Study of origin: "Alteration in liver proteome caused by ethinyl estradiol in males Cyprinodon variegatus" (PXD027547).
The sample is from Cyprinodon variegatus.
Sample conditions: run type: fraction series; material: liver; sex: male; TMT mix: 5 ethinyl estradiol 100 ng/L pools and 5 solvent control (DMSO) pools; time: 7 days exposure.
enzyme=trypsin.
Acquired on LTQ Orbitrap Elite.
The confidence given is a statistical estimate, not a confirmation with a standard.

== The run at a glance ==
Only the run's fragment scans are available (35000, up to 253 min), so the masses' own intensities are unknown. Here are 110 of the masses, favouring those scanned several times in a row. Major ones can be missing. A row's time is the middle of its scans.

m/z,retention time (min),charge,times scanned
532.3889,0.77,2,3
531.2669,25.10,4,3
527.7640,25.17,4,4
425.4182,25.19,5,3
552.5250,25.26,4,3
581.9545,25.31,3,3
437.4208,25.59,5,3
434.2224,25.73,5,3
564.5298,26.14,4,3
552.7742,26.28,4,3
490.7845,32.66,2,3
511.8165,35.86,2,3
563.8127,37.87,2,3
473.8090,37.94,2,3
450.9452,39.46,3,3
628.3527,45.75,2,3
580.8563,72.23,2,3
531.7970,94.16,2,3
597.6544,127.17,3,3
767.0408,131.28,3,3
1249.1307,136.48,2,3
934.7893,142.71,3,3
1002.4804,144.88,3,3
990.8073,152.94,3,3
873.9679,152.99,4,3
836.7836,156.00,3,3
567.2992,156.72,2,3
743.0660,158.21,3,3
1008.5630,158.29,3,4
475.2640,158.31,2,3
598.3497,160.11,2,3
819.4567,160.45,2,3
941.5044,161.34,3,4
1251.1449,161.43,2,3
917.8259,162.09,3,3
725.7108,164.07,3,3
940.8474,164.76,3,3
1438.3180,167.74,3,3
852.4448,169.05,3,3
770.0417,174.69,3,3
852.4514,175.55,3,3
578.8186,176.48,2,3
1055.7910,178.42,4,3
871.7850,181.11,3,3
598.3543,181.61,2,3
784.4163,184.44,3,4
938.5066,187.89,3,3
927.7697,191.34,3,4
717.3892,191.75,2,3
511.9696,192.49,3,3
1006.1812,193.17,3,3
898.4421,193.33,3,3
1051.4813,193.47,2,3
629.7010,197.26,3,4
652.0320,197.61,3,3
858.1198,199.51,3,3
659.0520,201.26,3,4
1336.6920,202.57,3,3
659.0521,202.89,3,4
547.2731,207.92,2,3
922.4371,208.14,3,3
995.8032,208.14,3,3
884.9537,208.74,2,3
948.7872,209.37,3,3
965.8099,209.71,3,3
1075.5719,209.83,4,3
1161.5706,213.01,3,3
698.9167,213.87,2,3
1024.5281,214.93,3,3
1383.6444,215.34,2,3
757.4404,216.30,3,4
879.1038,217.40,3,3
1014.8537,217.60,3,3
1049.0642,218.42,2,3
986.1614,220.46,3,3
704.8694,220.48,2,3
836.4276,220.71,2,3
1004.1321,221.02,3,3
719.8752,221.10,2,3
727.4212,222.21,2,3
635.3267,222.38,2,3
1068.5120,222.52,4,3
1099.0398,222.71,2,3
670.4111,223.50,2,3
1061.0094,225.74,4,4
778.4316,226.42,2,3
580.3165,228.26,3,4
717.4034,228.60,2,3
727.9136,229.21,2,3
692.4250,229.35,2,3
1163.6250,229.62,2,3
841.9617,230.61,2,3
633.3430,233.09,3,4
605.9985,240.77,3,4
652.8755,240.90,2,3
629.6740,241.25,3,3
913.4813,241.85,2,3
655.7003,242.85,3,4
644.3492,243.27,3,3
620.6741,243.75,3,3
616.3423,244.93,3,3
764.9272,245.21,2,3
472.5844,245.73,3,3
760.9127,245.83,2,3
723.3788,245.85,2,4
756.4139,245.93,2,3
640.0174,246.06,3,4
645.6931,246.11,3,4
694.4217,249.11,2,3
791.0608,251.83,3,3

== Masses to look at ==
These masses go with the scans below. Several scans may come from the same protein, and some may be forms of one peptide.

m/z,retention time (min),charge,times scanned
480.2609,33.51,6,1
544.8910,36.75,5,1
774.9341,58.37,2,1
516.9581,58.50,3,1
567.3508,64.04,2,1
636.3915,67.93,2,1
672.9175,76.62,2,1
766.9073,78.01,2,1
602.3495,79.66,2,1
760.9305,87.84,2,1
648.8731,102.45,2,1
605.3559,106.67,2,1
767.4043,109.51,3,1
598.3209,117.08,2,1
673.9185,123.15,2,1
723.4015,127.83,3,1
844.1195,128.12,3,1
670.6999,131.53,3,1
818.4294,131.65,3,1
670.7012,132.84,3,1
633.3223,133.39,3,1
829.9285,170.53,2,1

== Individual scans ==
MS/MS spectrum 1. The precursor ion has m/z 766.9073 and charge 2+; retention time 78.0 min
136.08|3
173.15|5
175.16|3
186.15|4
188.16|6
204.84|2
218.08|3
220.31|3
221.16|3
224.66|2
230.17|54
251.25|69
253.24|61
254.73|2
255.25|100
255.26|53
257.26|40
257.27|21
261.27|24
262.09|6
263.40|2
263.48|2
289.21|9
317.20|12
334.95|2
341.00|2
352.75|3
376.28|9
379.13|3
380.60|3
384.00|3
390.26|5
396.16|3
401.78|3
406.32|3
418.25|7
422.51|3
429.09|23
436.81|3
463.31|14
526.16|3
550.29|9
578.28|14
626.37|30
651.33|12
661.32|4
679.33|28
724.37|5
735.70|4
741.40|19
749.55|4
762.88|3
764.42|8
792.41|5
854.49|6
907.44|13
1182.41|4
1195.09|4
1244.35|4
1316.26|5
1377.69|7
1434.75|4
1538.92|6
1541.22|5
Best hit: [+229.1629]-STC[+57.0215]TIN[+0.9840]YSK[+229.1629] (secure, 99%)
From: Alpha-aminoadipic semialdehyde dehydrogenase (A0A3Q2CLA6)
Assigned peaks: 136.08: imm. Y, 230.17: cleaved tag, 289.21: a1, 317.20: b1, 376.28: y1, 390.26: a2, 418.25: b2, 463.31: y2, 550.29: a3, 578.28: b3, 626.37: y3, 651.33: a4, 661.32: b4-H2O, 679.33: b4, 724.37: y4-NH3, 741.40: y4, 764.42: a5, 792.41: b5, 854.49: y5, 907.44: b6

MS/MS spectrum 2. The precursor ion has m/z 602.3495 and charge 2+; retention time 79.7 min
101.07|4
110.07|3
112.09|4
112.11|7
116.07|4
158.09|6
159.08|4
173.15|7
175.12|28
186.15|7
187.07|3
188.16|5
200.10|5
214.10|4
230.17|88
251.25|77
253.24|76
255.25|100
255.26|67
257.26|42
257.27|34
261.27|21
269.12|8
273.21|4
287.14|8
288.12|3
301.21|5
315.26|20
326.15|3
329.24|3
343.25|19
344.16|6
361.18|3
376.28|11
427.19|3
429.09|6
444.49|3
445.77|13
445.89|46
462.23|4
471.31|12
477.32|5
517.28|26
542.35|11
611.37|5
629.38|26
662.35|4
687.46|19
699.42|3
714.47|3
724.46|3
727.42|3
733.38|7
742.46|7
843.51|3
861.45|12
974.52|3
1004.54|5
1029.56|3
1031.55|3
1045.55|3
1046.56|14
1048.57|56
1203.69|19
Best hit: [+229.1629]-LQASLTGER (secure, 99%)
From: Prominin 1 b (A0A3Q2CQI1)
Assigned peaks: 101.07: imm. Q, 112.09: imm. R-NH3, 158.09: y1-NH3, 175.12: y1, 230.17: cleaved tag, 287.14: y2-NH3, 315.26: a1, 343.25: b1, 344.16: y3-NH3, 361.18: y3, 462.23: y4, 471.31: b2, 542.35: b3, 611.37: b4-H2O, 629.38: b4, 662.35: y6, 714.47: a5, 724.46: b5-H2O, 733.38: y7, 742.46: b5, 843.51: b6, 861.45: y8, 1203.69: prec

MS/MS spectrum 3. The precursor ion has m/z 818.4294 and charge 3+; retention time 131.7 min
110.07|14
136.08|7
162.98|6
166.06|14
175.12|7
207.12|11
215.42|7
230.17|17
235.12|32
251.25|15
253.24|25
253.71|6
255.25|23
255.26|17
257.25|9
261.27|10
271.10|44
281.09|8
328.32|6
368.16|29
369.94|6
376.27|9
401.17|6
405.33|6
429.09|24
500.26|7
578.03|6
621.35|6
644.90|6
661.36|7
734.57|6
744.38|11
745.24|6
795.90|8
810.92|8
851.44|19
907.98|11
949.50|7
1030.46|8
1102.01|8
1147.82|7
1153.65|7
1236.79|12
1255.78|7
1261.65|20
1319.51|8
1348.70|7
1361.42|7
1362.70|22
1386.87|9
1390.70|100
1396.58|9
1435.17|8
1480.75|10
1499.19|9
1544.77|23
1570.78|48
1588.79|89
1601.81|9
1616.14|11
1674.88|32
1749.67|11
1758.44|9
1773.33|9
Best hit: [+229.1629]-VMDRPGNYVEPTIITGLPHD (favoured, 80%); else none of these (outside chance, 20%)
From: Alpha-aminoadipic semialdehyde dehydrogenase (A0A3Q2CLA6), if the peptide is right
Assigned peaks: 110.07: imm. H, 136.08: imm. Y, 207.12: internal-PH-CO, 230.17: cleaved tag, 235.12: internal-PH, 271.10: y2, 368.16: y3, 500.26: b7^2, 744.38: b11^2, 851.44: b13^2, 907.98: b14^2, 949.50: b15-H2O^2, 1261.65: b9, 1362.70: a10, 1390.70: b10, 1570.78: b12-H2O, 1588.79: b12

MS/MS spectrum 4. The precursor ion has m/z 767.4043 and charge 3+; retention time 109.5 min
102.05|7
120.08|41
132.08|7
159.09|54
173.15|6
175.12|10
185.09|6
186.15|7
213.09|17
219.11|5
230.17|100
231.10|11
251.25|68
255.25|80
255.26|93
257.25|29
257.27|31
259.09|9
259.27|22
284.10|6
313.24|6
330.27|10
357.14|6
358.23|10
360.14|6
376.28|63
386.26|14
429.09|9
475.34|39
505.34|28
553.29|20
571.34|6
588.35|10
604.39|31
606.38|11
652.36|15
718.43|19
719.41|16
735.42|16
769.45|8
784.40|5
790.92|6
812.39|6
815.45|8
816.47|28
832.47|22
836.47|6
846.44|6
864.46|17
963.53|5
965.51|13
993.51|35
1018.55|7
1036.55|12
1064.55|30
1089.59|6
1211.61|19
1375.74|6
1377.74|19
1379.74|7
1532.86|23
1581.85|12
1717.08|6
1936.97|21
Best hit: FK[+229.1629]TEEEAFAWNNEVK[+229.1629] (secure, 99%)
From: Alpha-aminoadipic semialdehyde dehydrogenase (A0A3Q2CLA6)
Assigned peaks: 102.05: imm. E, 120.08: imm. F, 159.09: imm. W, 230.17: cleaved tag, 360.14: internal-TEE, 376.28: y1, 475.34: y2, 505.34: b2, 588.35: internal-K[+229.1629]TE, 604.39: y3, 606.38: b3, 718.43: y4, 735.42: b4, 815.45: y5-NH3, 832.47: y5, 836.47: a5, 864.46: b5, 965.51: a6, 993.51: b6, 1018.55: y6, 1036.55: a7, 1064.55: b7, 1089.59: y7, 1211.61: b8

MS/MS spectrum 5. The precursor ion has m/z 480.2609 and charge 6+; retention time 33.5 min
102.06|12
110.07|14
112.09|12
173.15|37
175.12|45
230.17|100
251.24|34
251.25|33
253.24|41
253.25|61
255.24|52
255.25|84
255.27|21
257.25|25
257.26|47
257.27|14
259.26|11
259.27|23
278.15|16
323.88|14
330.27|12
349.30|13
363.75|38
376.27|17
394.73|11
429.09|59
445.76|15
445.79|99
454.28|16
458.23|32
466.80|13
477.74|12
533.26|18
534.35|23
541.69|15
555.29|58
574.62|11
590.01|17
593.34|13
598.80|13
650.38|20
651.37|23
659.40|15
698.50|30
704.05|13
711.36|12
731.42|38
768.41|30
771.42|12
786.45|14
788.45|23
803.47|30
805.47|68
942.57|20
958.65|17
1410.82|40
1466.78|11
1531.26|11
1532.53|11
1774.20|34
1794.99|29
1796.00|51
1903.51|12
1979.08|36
Best hit: [+229.1629]-RK[+229.1629]PEGEGSRPQGGQGEGRPPADR (secure, 99%)
From: SERPINE1 mRNA binding protein 1a (A0A3Q2FRG1)
Assigned peaks: 102.06: imm. E, 175.12: y1, 230.17: cleaved tag, 278.15: y5^2, 323.88: b4^3, 363.75: b2-NH3^2, 458.23: y4, 477.74: y9^2, 533.26: y10-NH3^2, 555.29: y5, 574.62: y17^3, 598.80: y12^2, 650.38: b8^2, 711.36: y14^2, 768.41: y7, 1794.99: b13, 1796.00: b13+i

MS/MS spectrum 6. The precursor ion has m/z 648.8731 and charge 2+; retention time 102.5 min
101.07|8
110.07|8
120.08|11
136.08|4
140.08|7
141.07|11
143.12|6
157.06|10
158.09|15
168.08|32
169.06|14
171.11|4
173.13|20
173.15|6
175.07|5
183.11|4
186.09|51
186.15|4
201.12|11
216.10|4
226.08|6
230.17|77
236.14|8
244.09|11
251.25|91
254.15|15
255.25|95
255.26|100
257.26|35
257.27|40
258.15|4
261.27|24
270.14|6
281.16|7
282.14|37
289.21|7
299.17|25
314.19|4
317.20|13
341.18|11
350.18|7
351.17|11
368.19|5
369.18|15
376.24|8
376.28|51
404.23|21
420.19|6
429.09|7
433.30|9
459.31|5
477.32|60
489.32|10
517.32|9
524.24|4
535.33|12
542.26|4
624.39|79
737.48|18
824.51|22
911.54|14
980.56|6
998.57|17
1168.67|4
Best hit: QGLSSSIFTK[+229.1629] (secure, 99%)
From: Alpha-aminoadipic semialdehyde dehydrogenase (A0A3Q2CLA6)
Assigned peaks: 101.07: a1, 120.08: imm. F, 158.09: a2, 168.08: b2-H2O, 169.06: b2-NH3, 186.09: b2, 230.17: cleaved tag, 258.15: internal-GLS, 281.16: b3-H2O, 282.14: b3-NH3, 299.17: b3, 368.19: b4-H2O, 369.18: b4-NH3, 376.28: y1, 459.31: y2-H2O, 477.32: y2, 542.26: b6-H2O, 624.39: y3, 737.48: y4, 824.51: y5, 911.54: y6, 980.56: y7-H2O, 998.57: y7

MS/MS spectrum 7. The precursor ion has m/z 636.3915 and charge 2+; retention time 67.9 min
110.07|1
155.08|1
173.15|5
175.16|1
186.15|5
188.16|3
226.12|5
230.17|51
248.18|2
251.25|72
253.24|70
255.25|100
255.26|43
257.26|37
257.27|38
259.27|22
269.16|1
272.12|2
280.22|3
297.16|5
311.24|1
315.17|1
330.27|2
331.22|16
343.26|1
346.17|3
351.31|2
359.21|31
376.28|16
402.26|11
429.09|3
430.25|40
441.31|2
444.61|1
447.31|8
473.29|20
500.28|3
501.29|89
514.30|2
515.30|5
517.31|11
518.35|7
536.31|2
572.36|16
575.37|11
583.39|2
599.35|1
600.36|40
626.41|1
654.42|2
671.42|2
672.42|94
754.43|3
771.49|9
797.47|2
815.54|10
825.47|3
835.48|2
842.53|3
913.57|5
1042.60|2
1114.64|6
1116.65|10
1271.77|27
Best hit: [+229.1629]-EAAVPGAAK[+229.1629] (secure, 99%)
From: SERPINE1 mRNA binding protein 1a (A0A3Q2FRG1)
Assigned peaks: 155.08: internal-PG, 226.12: internal-PGA, 230.17: cleaved tag, 297.16: internal-PGAA, 331.22: a1, 359.21: b1, 376.28: y1, 402.26: a2, 430.25: b2, 447.31: y2, 473.29: a3, 501.29: b3, 518.35: y3, 572.36: a4, 575.37: y4, 600.36: b4, 672.42: y5, 754.43: b6, 771.49: y6, 797.47: a7, 825.47: b7, 842.53: y7, 913.57: y8, 1271.77: prec

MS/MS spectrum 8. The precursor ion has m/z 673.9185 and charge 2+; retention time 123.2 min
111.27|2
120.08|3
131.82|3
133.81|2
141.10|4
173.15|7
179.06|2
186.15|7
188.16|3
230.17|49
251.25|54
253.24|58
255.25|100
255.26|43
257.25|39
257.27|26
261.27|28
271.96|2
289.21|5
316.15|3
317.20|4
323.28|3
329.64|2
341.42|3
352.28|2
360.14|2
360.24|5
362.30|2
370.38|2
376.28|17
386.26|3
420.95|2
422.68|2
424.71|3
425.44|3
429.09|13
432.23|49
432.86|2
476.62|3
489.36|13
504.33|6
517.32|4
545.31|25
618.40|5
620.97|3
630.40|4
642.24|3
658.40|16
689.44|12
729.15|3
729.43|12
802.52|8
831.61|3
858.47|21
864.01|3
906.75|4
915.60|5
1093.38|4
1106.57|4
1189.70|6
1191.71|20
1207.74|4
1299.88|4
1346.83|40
Best hit: [+229.1629]-SDLIAEIK[+229.1629] (secure, 99%)
From: histidine--tRNA ligase (A0A3Q2C890)
Assigned peaks: 230.17: cleaved tag, 289.21: a1, 317.20: b1, 376.28: y1, 432.23: b2, 489.36: y2, 517.32: a3, 545.31: b3, 618.40: y3, 630.40: a4, 658.40: b4, 689.44: y4, 729.43: b5, 802.52: y5, 858.47: b6, 915.60: y6, 1346.83: prec

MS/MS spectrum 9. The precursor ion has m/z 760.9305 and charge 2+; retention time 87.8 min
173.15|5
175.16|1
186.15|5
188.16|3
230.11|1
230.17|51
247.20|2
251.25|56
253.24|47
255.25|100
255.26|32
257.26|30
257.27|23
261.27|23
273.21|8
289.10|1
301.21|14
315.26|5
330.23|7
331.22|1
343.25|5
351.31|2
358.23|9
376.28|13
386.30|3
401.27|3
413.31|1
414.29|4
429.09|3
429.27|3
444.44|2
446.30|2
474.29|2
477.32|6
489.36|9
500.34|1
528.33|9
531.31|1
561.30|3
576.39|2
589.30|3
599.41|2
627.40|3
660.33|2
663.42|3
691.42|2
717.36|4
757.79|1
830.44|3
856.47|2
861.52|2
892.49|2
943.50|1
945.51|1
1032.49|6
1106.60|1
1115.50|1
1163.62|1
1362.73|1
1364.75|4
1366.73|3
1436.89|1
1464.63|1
Best hit: [+229.1629]-QAC[+57.0215]AGLSDIK[+229.1629] (probable, 90%)
From: histidine--tRNA ligase (A0A3Q2C890)
Assigned peaks: 230.17: cleaved tag, 330.23: a1, 358.23: b1, 376.28: y1, 401.27: a2, 429.27: b2, 489.36: y2, 561.30: a3, 589.30: b3, 660.33: b4, 691.42: y4, 717.36: b5, 830.44: b6, 861.52: y6, 1032.49: b8, 1163.62: y9

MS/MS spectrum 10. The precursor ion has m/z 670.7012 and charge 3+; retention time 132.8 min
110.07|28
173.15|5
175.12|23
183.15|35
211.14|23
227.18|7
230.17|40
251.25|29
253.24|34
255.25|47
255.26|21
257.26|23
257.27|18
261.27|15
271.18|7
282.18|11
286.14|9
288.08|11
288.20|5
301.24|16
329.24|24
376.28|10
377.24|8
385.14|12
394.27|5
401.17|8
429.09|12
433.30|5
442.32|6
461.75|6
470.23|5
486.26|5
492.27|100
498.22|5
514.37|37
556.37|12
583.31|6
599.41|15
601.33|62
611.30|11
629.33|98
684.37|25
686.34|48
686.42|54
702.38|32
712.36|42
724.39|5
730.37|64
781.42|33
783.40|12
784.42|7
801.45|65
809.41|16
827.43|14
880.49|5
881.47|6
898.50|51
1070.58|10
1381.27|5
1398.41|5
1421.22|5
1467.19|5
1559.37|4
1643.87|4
Best hit: [+229.1629]-FDHTPLATPN[+0.9840]GDLLIR (secure, 99%)
From: ATP-binding cassette, sub-family D (ALD), member 3a (A0A3Q2CX80)
Assigned peaks: 110.07: imm. H, 175.12: y1, 183.15: internal-PL-CO, 211.14: internal-PL, 227.18: internal-LL, 230.17: cleaved tag, 271.18: y2-NH3, 282.18: internal-PLA, 286.14: internal-GDL, 288.08: internal-N[+0.9840]GD, 288.20: y2, 377.24: b1, 385.14: internal-PN[+0.9840]GD, 401.17: internal-N[+0.9840]GDL, 461.75: b6-H2O^2, 492.27: b2, 498.22: internal-PN[+0.9840]GDL, 514.37: y4, 601.33: a3, 611.30: internal-PN[+0.9840]GDLL, 629.33: b3, 686.42: y6, 702.38: a4, 712.36: b4-H2O, 730.37: b4, 784.42: y7-NH3, 801.45: y7, 809.41: b5-H2O, 827.43: b5, 880.49: y8-H2O, 881.47: y8-NH3, 898.50: y8, 1070.58: y10

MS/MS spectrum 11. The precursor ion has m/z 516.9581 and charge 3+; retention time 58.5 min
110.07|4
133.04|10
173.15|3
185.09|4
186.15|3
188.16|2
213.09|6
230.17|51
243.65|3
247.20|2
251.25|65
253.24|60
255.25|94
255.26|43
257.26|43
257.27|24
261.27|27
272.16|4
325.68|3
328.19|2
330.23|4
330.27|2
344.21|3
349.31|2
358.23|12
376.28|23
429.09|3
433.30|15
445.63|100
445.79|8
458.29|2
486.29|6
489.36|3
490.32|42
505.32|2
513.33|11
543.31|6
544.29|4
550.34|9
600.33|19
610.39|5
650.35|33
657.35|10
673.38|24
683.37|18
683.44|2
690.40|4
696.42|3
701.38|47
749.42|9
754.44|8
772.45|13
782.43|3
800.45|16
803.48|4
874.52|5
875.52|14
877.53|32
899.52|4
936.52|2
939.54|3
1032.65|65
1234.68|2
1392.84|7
Best hit: [+229.1629]-QQGGTVVC[+57.0215]GGK[+229.1629] (secure, 99%)
From: Alpha-aminoadipic semialdehyde dehydrogenase (A0A3Q2CLA6)
Assigned peaks: 133.04: imm. C(cam), 230.17: cleaved tag, 325.68: y4^2, 330.23: a1, 358.23: b1, 376.28: y1, 433.30: y2, 458.29: a2, 486.29: b2, 490.32: y3, 543.31: b3, 600.33: b4, 650.35: y4, 673.38: a5, 683.37: b5-H2O, 701.38: b5, 749.42: y5, 772.45: a6, 782.43: b6-H2O, 800.45: b6, 899.52: b7

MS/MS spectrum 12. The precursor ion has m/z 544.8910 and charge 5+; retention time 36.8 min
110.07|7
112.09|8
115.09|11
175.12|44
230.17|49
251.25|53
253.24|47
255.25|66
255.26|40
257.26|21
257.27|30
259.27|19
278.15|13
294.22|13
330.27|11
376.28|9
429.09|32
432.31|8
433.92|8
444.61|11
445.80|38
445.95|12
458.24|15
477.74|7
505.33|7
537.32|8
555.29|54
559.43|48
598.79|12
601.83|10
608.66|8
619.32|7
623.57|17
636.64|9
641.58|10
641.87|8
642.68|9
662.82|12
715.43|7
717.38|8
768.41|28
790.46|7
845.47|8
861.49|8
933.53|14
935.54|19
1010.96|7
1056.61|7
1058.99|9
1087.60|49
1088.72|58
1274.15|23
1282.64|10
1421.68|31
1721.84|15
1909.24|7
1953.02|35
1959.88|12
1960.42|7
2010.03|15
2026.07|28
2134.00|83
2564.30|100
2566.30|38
Against scan 5, this peptide measures about 156.10 Da lighter. Recurring here: that scan's y1, y4, y5, y5^2, y7, y9^2 and y12^2.
Best hit: [+229.1629]-K[+229.1629]PEGEGSRPQGGQGEGRPPADR (secure, 99%)
From: SERPINE1 mRNA binding protein 1a (A0A3Q2FRG1)
Assigned peaks: 112.09: imm. R-NH3, 175.12: y1, 230.17: cleaved tag, 278.15: y5^2, 294.22: b1^2, 433.92: b8^3, 458.24: y4, 477.74: y9^2, 555.29: y5, 559.43: a1, 598.79: y12^2, 608.66: b14^3, 636.64: y19^3, 641.87: b8-NH3^2, 662.82: y13^2, 768.41: y7, 1056.61: b6, 1058.99: y21-NH3^2, 1421.68: y14, 1721.84: y17, 1953.02: b15, 2010.03: b16, 2134.00: y21

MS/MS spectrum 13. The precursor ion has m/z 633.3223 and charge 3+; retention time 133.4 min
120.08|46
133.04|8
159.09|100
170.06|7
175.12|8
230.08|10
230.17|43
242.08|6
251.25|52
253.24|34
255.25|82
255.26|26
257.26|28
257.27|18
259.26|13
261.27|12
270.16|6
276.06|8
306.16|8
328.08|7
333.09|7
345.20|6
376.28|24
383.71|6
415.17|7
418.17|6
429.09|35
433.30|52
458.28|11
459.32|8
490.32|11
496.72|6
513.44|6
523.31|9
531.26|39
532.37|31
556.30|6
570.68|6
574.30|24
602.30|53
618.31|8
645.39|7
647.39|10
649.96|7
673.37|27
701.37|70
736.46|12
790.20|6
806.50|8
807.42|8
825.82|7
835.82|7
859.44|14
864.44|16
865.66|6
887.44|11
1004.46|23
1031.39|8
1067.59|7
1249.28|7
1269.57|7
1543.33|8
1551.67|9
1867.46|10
Best hit: [+229.1629]-DGEAVWFGC[+57.0215]DVGK[+229.1629] (secure, 99%)
From: Bleomycin hydrolase (A0A3Q2FWR5)
Assigned peaks: 120.08: imm. F, 133.04: imm. C(cam), 159.09: imm. W, 230.17: cleaved tag, 333.09: internal-GC[+57.0215]D, 345.20: b1, 376.28: y1, 433.30: y2, 531.26: b3, 532.37: y3, 574.30: a4, 602.30: b4, 647.39: y4, 673.37: a5, 701.37: b5, 807.42: y5, 864.44: y6, 887.44: b6

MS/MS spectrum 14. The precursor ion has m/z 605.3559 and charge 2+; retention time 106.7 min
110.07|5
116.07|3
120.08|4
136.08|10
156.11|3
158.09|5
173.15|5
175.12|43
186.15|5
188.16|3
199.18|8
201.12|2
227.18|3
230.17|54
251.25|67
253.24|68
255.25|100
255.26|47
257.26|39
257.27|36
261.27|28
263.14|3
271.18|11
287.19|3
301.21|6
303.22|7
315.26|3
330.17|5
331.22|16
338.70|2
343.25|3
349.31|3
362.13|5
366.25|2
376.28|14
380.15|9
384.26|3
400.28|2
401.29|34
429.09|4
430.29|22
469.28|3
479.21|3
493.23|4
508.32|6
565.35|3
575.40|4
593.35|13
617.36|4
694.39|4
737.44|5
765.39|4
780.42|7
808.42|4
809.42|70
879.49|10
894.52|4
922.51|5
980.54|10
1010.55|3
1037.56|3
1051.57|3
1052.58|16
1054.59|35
Best hit: [+229.1629]-TVYTDLIR (secure, 99%)
From: Signal recognition particle subunit SRP72 (A0A3Q2G8N8)
Assigned peaks: 136.08: imm. Y, 158.09: y1-NH3, 175.12: y1, 230.17: cleaved tag, 271.18: y2-NH3, 303.22: a1, 330.17: internal-TDL, 331.22: b1, 362.13: internal-YTD-H2O, 380.15: internal-YTD, 384.26: y3-NH3, 401.29: y3, 430.29: b2, 479.21: internal-VYTD, 493.23: internal-YTDL, 565.35: a3, 593.35: b3, 617.36: y5, 694.39: b4, 780.42: y6, 809.42: b5, 879.49: y7, 894.52: a6, 922.51: b6

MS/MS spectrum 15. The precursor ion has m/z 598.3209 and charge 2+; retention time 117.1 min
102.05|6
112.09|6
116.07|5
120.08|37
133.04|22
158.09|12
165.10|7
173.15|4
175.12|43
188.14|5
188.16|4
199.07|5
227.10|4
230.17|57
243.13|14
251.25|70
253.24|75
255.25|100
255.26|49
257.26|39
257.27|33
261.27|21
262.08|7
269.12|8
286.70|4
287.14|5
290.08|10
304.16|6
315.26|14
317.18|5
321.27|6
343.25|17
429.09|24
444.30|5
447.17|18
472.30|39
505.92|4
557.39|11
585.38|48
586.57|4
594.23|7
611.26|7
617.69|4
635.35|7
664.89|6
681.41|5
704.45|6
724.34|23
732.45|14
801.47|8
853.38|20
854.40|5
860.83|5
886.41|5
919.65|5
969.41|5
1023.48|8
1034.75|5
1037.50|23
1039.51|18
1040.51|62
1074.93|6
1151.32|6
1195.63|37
Best hit: [+229.1629]-IELFC[+57.0215]ER (secure, 99%)
From: Peptidyl-prolyl cis-trans isomerase (A0A3Q2CSC6)
Assigned peaks: 102.05: imm. E, 112.09: imm. R-NH3, 120.08: imm. F, 133.04: imm. C(cam), 158.09: y1-NH3, 175.12: y1, 230.17: cleaved tag, 287.14: y2-NH3, 304.16: y2, 315.26: a1, 343.25: b1, 444.30: a2, 447.17: y3-NH3, 472.30: b2, 557.39: a3, 585.38: b3, 594.23: y4-NH3, 611.26: y4, 704.45: a4, 724.34: y5, 732.45: b4, 853.38: y6, 1195.63: prec

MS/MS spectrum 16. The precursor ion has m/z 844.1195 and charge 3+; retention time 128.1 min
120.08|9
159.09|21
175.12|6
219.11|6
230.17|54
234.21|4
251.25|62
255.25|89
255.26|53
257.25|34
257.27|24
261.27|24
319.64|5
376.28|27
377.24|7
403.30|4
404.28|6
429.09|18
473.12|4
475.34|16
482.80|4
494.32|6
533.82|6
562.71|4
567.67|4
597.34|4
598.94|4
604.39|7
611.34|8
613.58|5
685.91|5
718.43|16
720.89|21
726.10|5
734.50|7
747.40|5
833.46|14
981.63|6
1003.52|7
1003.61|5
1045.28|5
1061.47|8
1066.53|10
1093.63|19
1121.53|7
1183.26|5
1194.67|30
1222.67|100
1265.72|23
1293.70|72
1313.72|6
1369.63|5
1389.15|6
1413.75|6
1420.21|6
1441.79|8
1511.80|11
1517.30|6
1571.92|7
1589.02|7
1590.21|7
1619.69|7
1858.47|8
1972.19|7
Compared with scan 4, the neutral mass is about 230.15 Da heavier. The peaks in common include that scan's y1, y2, y3 and y4.
Best hit: [+229.1629]-FK[+229.1629]TEEEAFAWN[+0.9840]NEVK[+229.1629] (probable, 90%)
From: Alpha-aminoadipic semialdehyde dehydrogenase (A0A3Q2CLA6)
Assigned peaks: 120.08: imm. F, 159.09: imm. W, 230.17: cleaved tag, 376.28: y1, 377.24: b1, 475.34: y2, 482.80: b4^2, 604.39: y3, 718.43: y4, 720.89: b8^2, 734.50: b2, 747.40: b9-H2O^2, 833.46: y5, 1093.63: b5, 1194.67: a6, 1222.67: b6, 1265.72: a7, 1293.70: b7, 1511.80: b9

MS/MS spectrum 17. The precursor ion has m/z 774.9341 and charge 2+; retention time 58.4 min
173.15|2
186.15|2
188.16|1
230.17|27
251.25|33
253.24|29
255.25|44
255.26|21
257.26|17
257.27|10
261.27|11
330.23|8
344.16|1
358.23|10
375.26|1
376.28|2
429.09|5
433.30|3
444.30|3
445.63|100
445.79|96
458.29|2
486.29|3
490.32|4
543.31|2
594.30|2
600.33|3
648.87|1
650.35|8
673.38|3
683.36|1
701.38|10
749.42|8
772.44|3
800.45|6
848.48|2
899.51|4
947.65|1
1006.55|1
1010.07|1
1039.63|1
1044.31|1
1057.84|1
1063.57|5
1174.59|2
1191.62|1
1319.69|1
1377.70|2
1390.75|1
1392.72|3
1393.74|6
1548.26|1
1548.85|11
The same neutral mass as scan 11, at another charge and at about the same time. Shared peaks include that scan's b5, b6, b7, y1, y2, y3, y4 and y5.
Best hit: [+229.1629]-QQGGTVVC[+57.0215]GGK[+229.1629] (secure, 99%)
From: Alpha-aminoadipic semialdehyde dehydrogenase (A0A3Q2CLA6)
Assigned peaks: 230.17: cleaved tag, 330.23: a1, 358.23: b1, 376.28: y1, 433.30: y2, 458.29: a2, 486.29: b2, 490.32: y3, 543.31: b3, 600.33: b4, 650.35: y4, 673.38: a5, 683.36: b5-H2O, 701.38: b5, 749.42: y5, 772.44: a6, 800.45: b6, 848.48: y6, 899.51: b7, 1006.55: y8, 1063.57: y9, 1191.62: y10, 1548.85: prec

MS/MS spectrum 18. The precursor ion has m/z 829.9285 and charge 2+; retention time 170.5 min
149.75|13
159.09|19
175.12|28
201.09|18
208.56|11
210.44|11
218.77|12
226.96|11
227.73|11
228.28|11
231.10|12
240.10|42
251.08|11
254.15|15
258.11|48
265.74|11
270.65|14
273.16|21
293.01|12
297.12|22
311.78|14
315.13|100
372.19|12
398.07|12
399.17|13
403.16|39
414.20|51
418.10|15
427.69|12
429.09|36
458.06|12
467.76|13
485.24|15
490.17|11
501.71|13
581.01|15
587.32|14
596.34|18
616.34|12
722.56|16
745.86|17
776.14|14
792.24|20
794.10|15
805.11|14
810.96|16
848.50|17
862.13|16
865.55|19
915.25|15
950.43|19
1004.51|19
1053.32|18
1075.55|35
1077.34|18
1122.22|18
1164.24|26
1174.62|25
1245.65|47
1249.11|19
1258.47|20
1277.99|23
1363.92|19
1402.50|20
Best hit: [+42.0106]-ASGGVAVASLWTEVNR (secure, 99%)
From: Signal recognition particle subunit SRP72 (A0A3Q2G8N8)
Assigned peaks: 159.09: imm. W, 175.12: y1, 201.09: b2, 240.10: b3-H2O, 258.11: b3, 297.12: b4-H2O, 315.13: b4, 414.20: b5, 485.24: b6, 1004.51: y8, 1075.55: y9, 1174.62: y10, 1245.65: y11

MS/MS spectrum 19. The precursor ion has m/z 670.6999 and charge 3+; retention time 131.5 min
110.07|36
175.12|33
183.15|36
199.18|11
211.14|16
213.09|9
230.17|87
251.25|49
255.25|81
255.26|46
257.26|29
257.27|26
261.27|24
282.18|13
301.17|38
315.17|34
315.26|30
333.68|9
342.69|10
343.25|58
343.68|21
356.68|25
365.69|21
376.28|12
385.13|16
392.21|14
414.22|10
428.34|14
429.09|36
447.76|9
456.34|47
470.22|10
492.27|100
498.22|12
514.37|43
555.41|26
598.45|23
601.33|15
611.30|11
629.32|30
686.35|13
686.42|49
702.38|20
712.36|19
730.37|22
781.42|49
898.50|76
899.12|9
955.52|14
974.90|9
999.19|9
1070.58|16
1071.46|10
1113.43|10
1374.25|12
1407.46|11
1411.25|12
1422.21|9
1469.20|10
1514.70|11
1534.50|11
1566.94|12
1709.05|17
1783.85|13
Same precursor as scan 10. Shared peaks include scan 10's b2, b3, b4, y1, y4, y6, y8 and y10.
Best hit: [+229.1629]-FDHTPLATPN[+0.9840]GDLLIR (secure, 98%)
From: ATP-binding cassette, sub-family D (ALD), member 3a (A0A3Q2CX80)
Assigned peaks: 110.07: imm. H, 175.12: y1, 230.17: cleaved tag, 282.18: internal-PLA, 315.17: b3^2, 356.68: b4-H2O^2, 365.69: b4^2, 385.13: internal-PN[+0.9840]GD, 414.22: b5^2, 492.27: b2, 498.22: internal-PN[+0.9840]GDL, 514.37: y4, 601.33: a3, 611.30: internal-PN[+0.9840]GDLL, 629.32: b3, 686.42: y6, 702.38: a4, 712.36: b4-H2O, 730.37: b4, 898.50: y8, 1070.58: y10

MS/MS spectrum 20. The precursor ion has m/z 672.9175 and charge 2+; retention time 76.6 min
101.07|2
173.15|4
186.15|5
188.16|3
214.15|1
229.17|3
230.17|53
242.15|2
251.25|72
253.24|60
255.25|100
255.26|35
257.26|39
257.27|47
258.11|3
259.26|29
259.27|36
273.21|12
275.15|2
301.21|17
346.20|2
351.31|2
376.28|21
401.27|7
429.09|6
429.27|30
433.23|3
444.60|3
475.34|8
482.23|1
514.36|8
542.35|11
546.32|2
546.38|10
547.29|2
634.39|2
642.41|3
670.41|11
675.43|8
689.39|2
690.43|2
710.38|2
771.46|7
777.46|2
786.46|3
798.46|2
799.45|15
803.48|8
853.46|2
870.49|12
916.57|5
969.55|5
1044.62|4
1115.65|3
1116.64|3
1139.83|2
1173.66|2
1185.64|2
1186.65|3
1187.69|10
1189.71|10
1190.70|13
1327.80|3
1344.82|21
Best hit: [+229.1629]-AQIQEAVK[+229.1629] (secure, 99%)
From: histidine--tRNA ligase (A0A3Q2C890)
Assigned peaks: 101.07: imm. Q, 230.17: cleaved tag, 273.21: a1, 301.21: b1, 376.28: y1, 401.27: a2, 429.27: b2, 475.34: y2, 514.36: a3, 542.35: b3, 546.38: y3, 642.41: a4, 670.41: b4, 675.43: y4, 771.46: a5, 786.46: y5-NH3, 799.45: b5, 803.48: y5, 853.46: b6-NH3, 870.49: b6, 916.57: y6, 969.55: b7, 1044.62: y7, 1344.82: prec

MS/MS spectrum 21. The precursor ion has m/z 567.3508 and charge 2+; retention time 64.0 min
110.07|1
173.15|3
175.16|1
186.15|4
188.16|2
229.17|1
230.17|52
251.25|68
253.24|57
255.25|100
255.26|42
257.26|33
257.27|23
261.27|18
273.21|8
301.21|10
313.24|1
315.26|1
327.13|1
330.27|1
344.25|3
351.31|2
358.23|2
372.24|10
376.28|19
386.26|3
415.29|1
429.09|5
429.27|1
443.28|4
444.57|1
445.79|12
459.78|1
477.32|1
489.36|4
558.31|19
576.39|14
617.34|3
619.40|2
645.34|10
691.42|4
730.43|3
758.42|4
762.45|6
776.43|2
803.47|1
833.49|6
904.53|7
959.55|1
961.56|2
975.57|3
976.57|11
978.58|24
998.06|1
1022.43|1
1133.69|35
Best hit: [+229.1629]-AAADSIK[+229.1629] (secure, 99%)
From: Bleomycin hydrolase (A0A3Q2FWR5)
Assigned peaks: 230.17: cleaved tag, 273.21: a1, 301.21: b1, 344.25: a2, 372.24: b2, 376.28: y1, 415.29: a3, 443.28: b3, 489.36: y2, 558.31: b4, 576.39: y3, 617.34: a5, 645.34: b5, 691.42: y4, 730.43: a6, 758.42: b6, 762.45: y5, 833.49: y6, 1133.69: prec

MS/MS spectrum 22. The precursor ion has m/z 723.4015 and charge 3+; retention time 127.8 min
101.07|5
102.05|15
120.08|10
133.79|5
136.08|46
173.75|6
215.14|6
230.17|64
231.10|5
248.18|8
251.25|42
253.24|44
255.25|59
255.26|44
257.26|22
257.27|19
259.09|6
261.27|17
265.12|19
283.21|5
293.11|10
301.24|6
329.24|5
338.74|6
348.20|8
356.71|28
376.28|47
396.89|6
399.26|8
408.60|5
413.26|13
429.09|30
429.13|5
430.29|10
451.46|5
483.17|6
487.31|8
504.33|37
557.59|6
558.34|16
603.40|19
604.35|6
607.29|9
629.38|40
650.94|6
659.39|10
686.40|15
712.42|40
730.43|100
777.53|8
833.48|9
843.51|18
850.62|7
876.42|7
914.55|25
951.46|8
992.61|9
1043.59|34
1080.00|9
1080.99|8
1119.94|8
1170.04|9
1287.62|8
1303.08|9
Best hit: [+229.1629]-VTQATLAEYEETVQK[+229.1629] (secure, 99%)
From: Alpha-aminoadipic semialdehyde dehydrogenase (A0A3Q2CLA6)
Assigned peaks: 101.07: imm. Q, 102.05: imm. E, 136.08: imm. Y, 215.14: internal-TL, 230.17: cleaved tag, 231.10: internal-ET, 259.09: internal-EE, 265.12: internal-EY-CO, 293.11: internal-EY, 301.24: a1, 329.24: b1, 376.28: y1, 430.29: b2, 487.31: y2-NH3, 504.33: y2, 558.34: b3, 603.40: y3, 629.38: b4, 712.42: b5-H2O, 730.43: b5, 833.48: y5, 843.51: b6, 914.55: b7, 1043.59: b8

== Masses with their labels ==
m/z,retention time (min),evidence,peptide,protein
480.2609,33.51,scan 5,[+229.1629]-RK[+229.1629]PEGEGSRPQGGQGEGRPPADR,SERPINE1 mRNA binding protein 1a (A0A3Q2FRG1)
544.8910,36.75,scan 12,[+229.1629]-K[+229.1629]PEGEGSRPQGGQGEGRPPADR,SERPINE1 mRNA binding protein 1a (A0A3Q2FRG1)
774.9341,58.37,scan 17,[+229.1629]-QQGGTVVC[+57.0215]GGK[+229.1629],Alpha-aminoadipic semialdehyde dehydrogenase (A0A3Q2CLA6)
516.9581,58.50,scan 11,[+229.1629]-QQGGTVVC[+57.0215]GGK[+229.1629],Alpha-aminoadipic semialdehyde dehydrogenase (A0A3Q2CLA6)
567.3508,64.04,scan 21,[+229.1629]-AAADSIK[+229.1629],Bleomycin hydrolase (A0A3Q2FWR5)
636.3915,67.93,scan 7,[+229.1629]-EAAVPGAAK[+229.1629],SERPINE1 mRNA binding protein 1a (A0A3Q2FRG1)
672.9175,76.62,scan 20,[+229.1629]-AQIQEAVK[+229.1629],histidine--tRNA ligase (A0A3Q2C890)
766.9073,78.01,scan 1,[+229.1629]-STC[+57.0215]TIN[+0.9840]YSK[+229.1629],Alpha-aminoadipic semialdehyde dehydrogenase (A0A3Q2CLA6)
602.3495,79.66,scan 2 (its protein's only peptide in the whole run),[+229.1629]-LQASLTGER,Prominin 1 b (A0A3Q2CQI1) (rests on one peptide)
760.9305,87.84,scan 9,[+229.1629]-QAC[+57.0215]AGLSDIK[+229.1629],histidine--tRNA ligase (A0A3Q2C890)
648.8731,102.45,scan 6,QGLSSSIFTK[+229.1629],Alpha-aminoadipic semialdehyde dehydrogenase (A0A3Q2CLA6)
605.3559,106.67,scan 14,[+229.1629]-TVYTDLIR,Signal recognition particle subunit SRP72 (A0A3Q2G8N8)
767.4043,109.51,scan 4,FK[+229.1629]TEEEAFAWNNEVK[+229.1629],Alpha-aminoadipic semialdehyde dehydrogenase (A0A3Q2CLA6)
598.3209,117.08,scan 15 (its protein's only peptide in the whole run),[+229.1629]-IELFC[+57.0215]ER,Peptidyl-prolyl cis-trans isomerase (A0A3Q2CSC6) (rests on one peptide)
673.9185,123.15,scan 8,[+229.1629]-SDLIAEIK[+229.1629],histidine--tRNA ligase (A0A3Q2C890)
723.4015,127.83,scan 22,[+229.1629]-VTQATLAEYEETVQK[+229.1629],Alpha-aminoadipic semialdehyde dehydrogenase (A0A3Q2CLA6)
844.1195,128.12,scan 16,[+229.1629]-FK[+229.1629]TEEEAFAWN[+0.9840]NEVK[+229.1629],Alpha-aminoadipic semialdehyde dehydrogenase (A0A3Q2CLA6)
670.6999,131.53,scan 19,[+229.1629]-FDHTPLATPN[+0.9840]GDLLIR,"ATP-binding cassette, sub-family D (ALD), member 3a (A0A3Q2CX80)"
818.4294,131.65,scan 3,[+229.1629]-VMDRPGNYVEPTIITGLPHD (uncertain),"Alpha-aminoadipic semialdehyde dehydrogenase (A0A3Q2CLA6), if the peptide is right"
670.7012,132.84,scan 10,[+229.1629]-FDHTPLATPN[+0.9840]GDLLIR,"ATP-binding cassette, sub-family D (ALD), member 3a (A0A3Q2CX80)"
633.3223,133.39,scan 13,[+229.1629]-DGEAVWFGC[+57.0215]DVGK[+229.1629],Bleomycin hydrolase (A0A3Q2FWR5)
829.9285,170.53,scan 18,[+42.0106]-ASGGVAVASLWTEVNR,Signal recognition particle subunit SRP72 (A0A3Q2G8N8)

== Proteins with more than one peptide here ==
- Scans 1, 4, 6, 11, 16, 17 and 22: 5 peptides of Alpha-aminoadipic semialdehyde dehydrogenase (A0A3Q2CLA6). These scans cover residues 83-97, 393-403, 441-465 and 523-531 of its 542 residues. Scan 3 may belong here too.
- Scans 5, 7 and 12: 3 peptides of SERPINE1 mRNA binding protein 1a (A0A3Q2FRG1). These scans cover residues 41-49 and 95-117 of its 392 residues.
- Scans 8, 9 and 20: 3 peptides of histidine--tRNA ligase (A0A3Q2C890). These scans cover residues 5-12, 192-201 and 398-405 of its 411 residues.
- Scans 13 and 21: 2 peptides of Bleomycin hydrolase (A0A3Q2FWR5). These scans cover residues 274-293 of its 415 residues.
- Scans 14 and 18: 2 peptides of Signal recognition particle subunit SRP72 (A0A3Q2G8N8). These scans cover residues 2-17 and 126-133 of its 609 residues.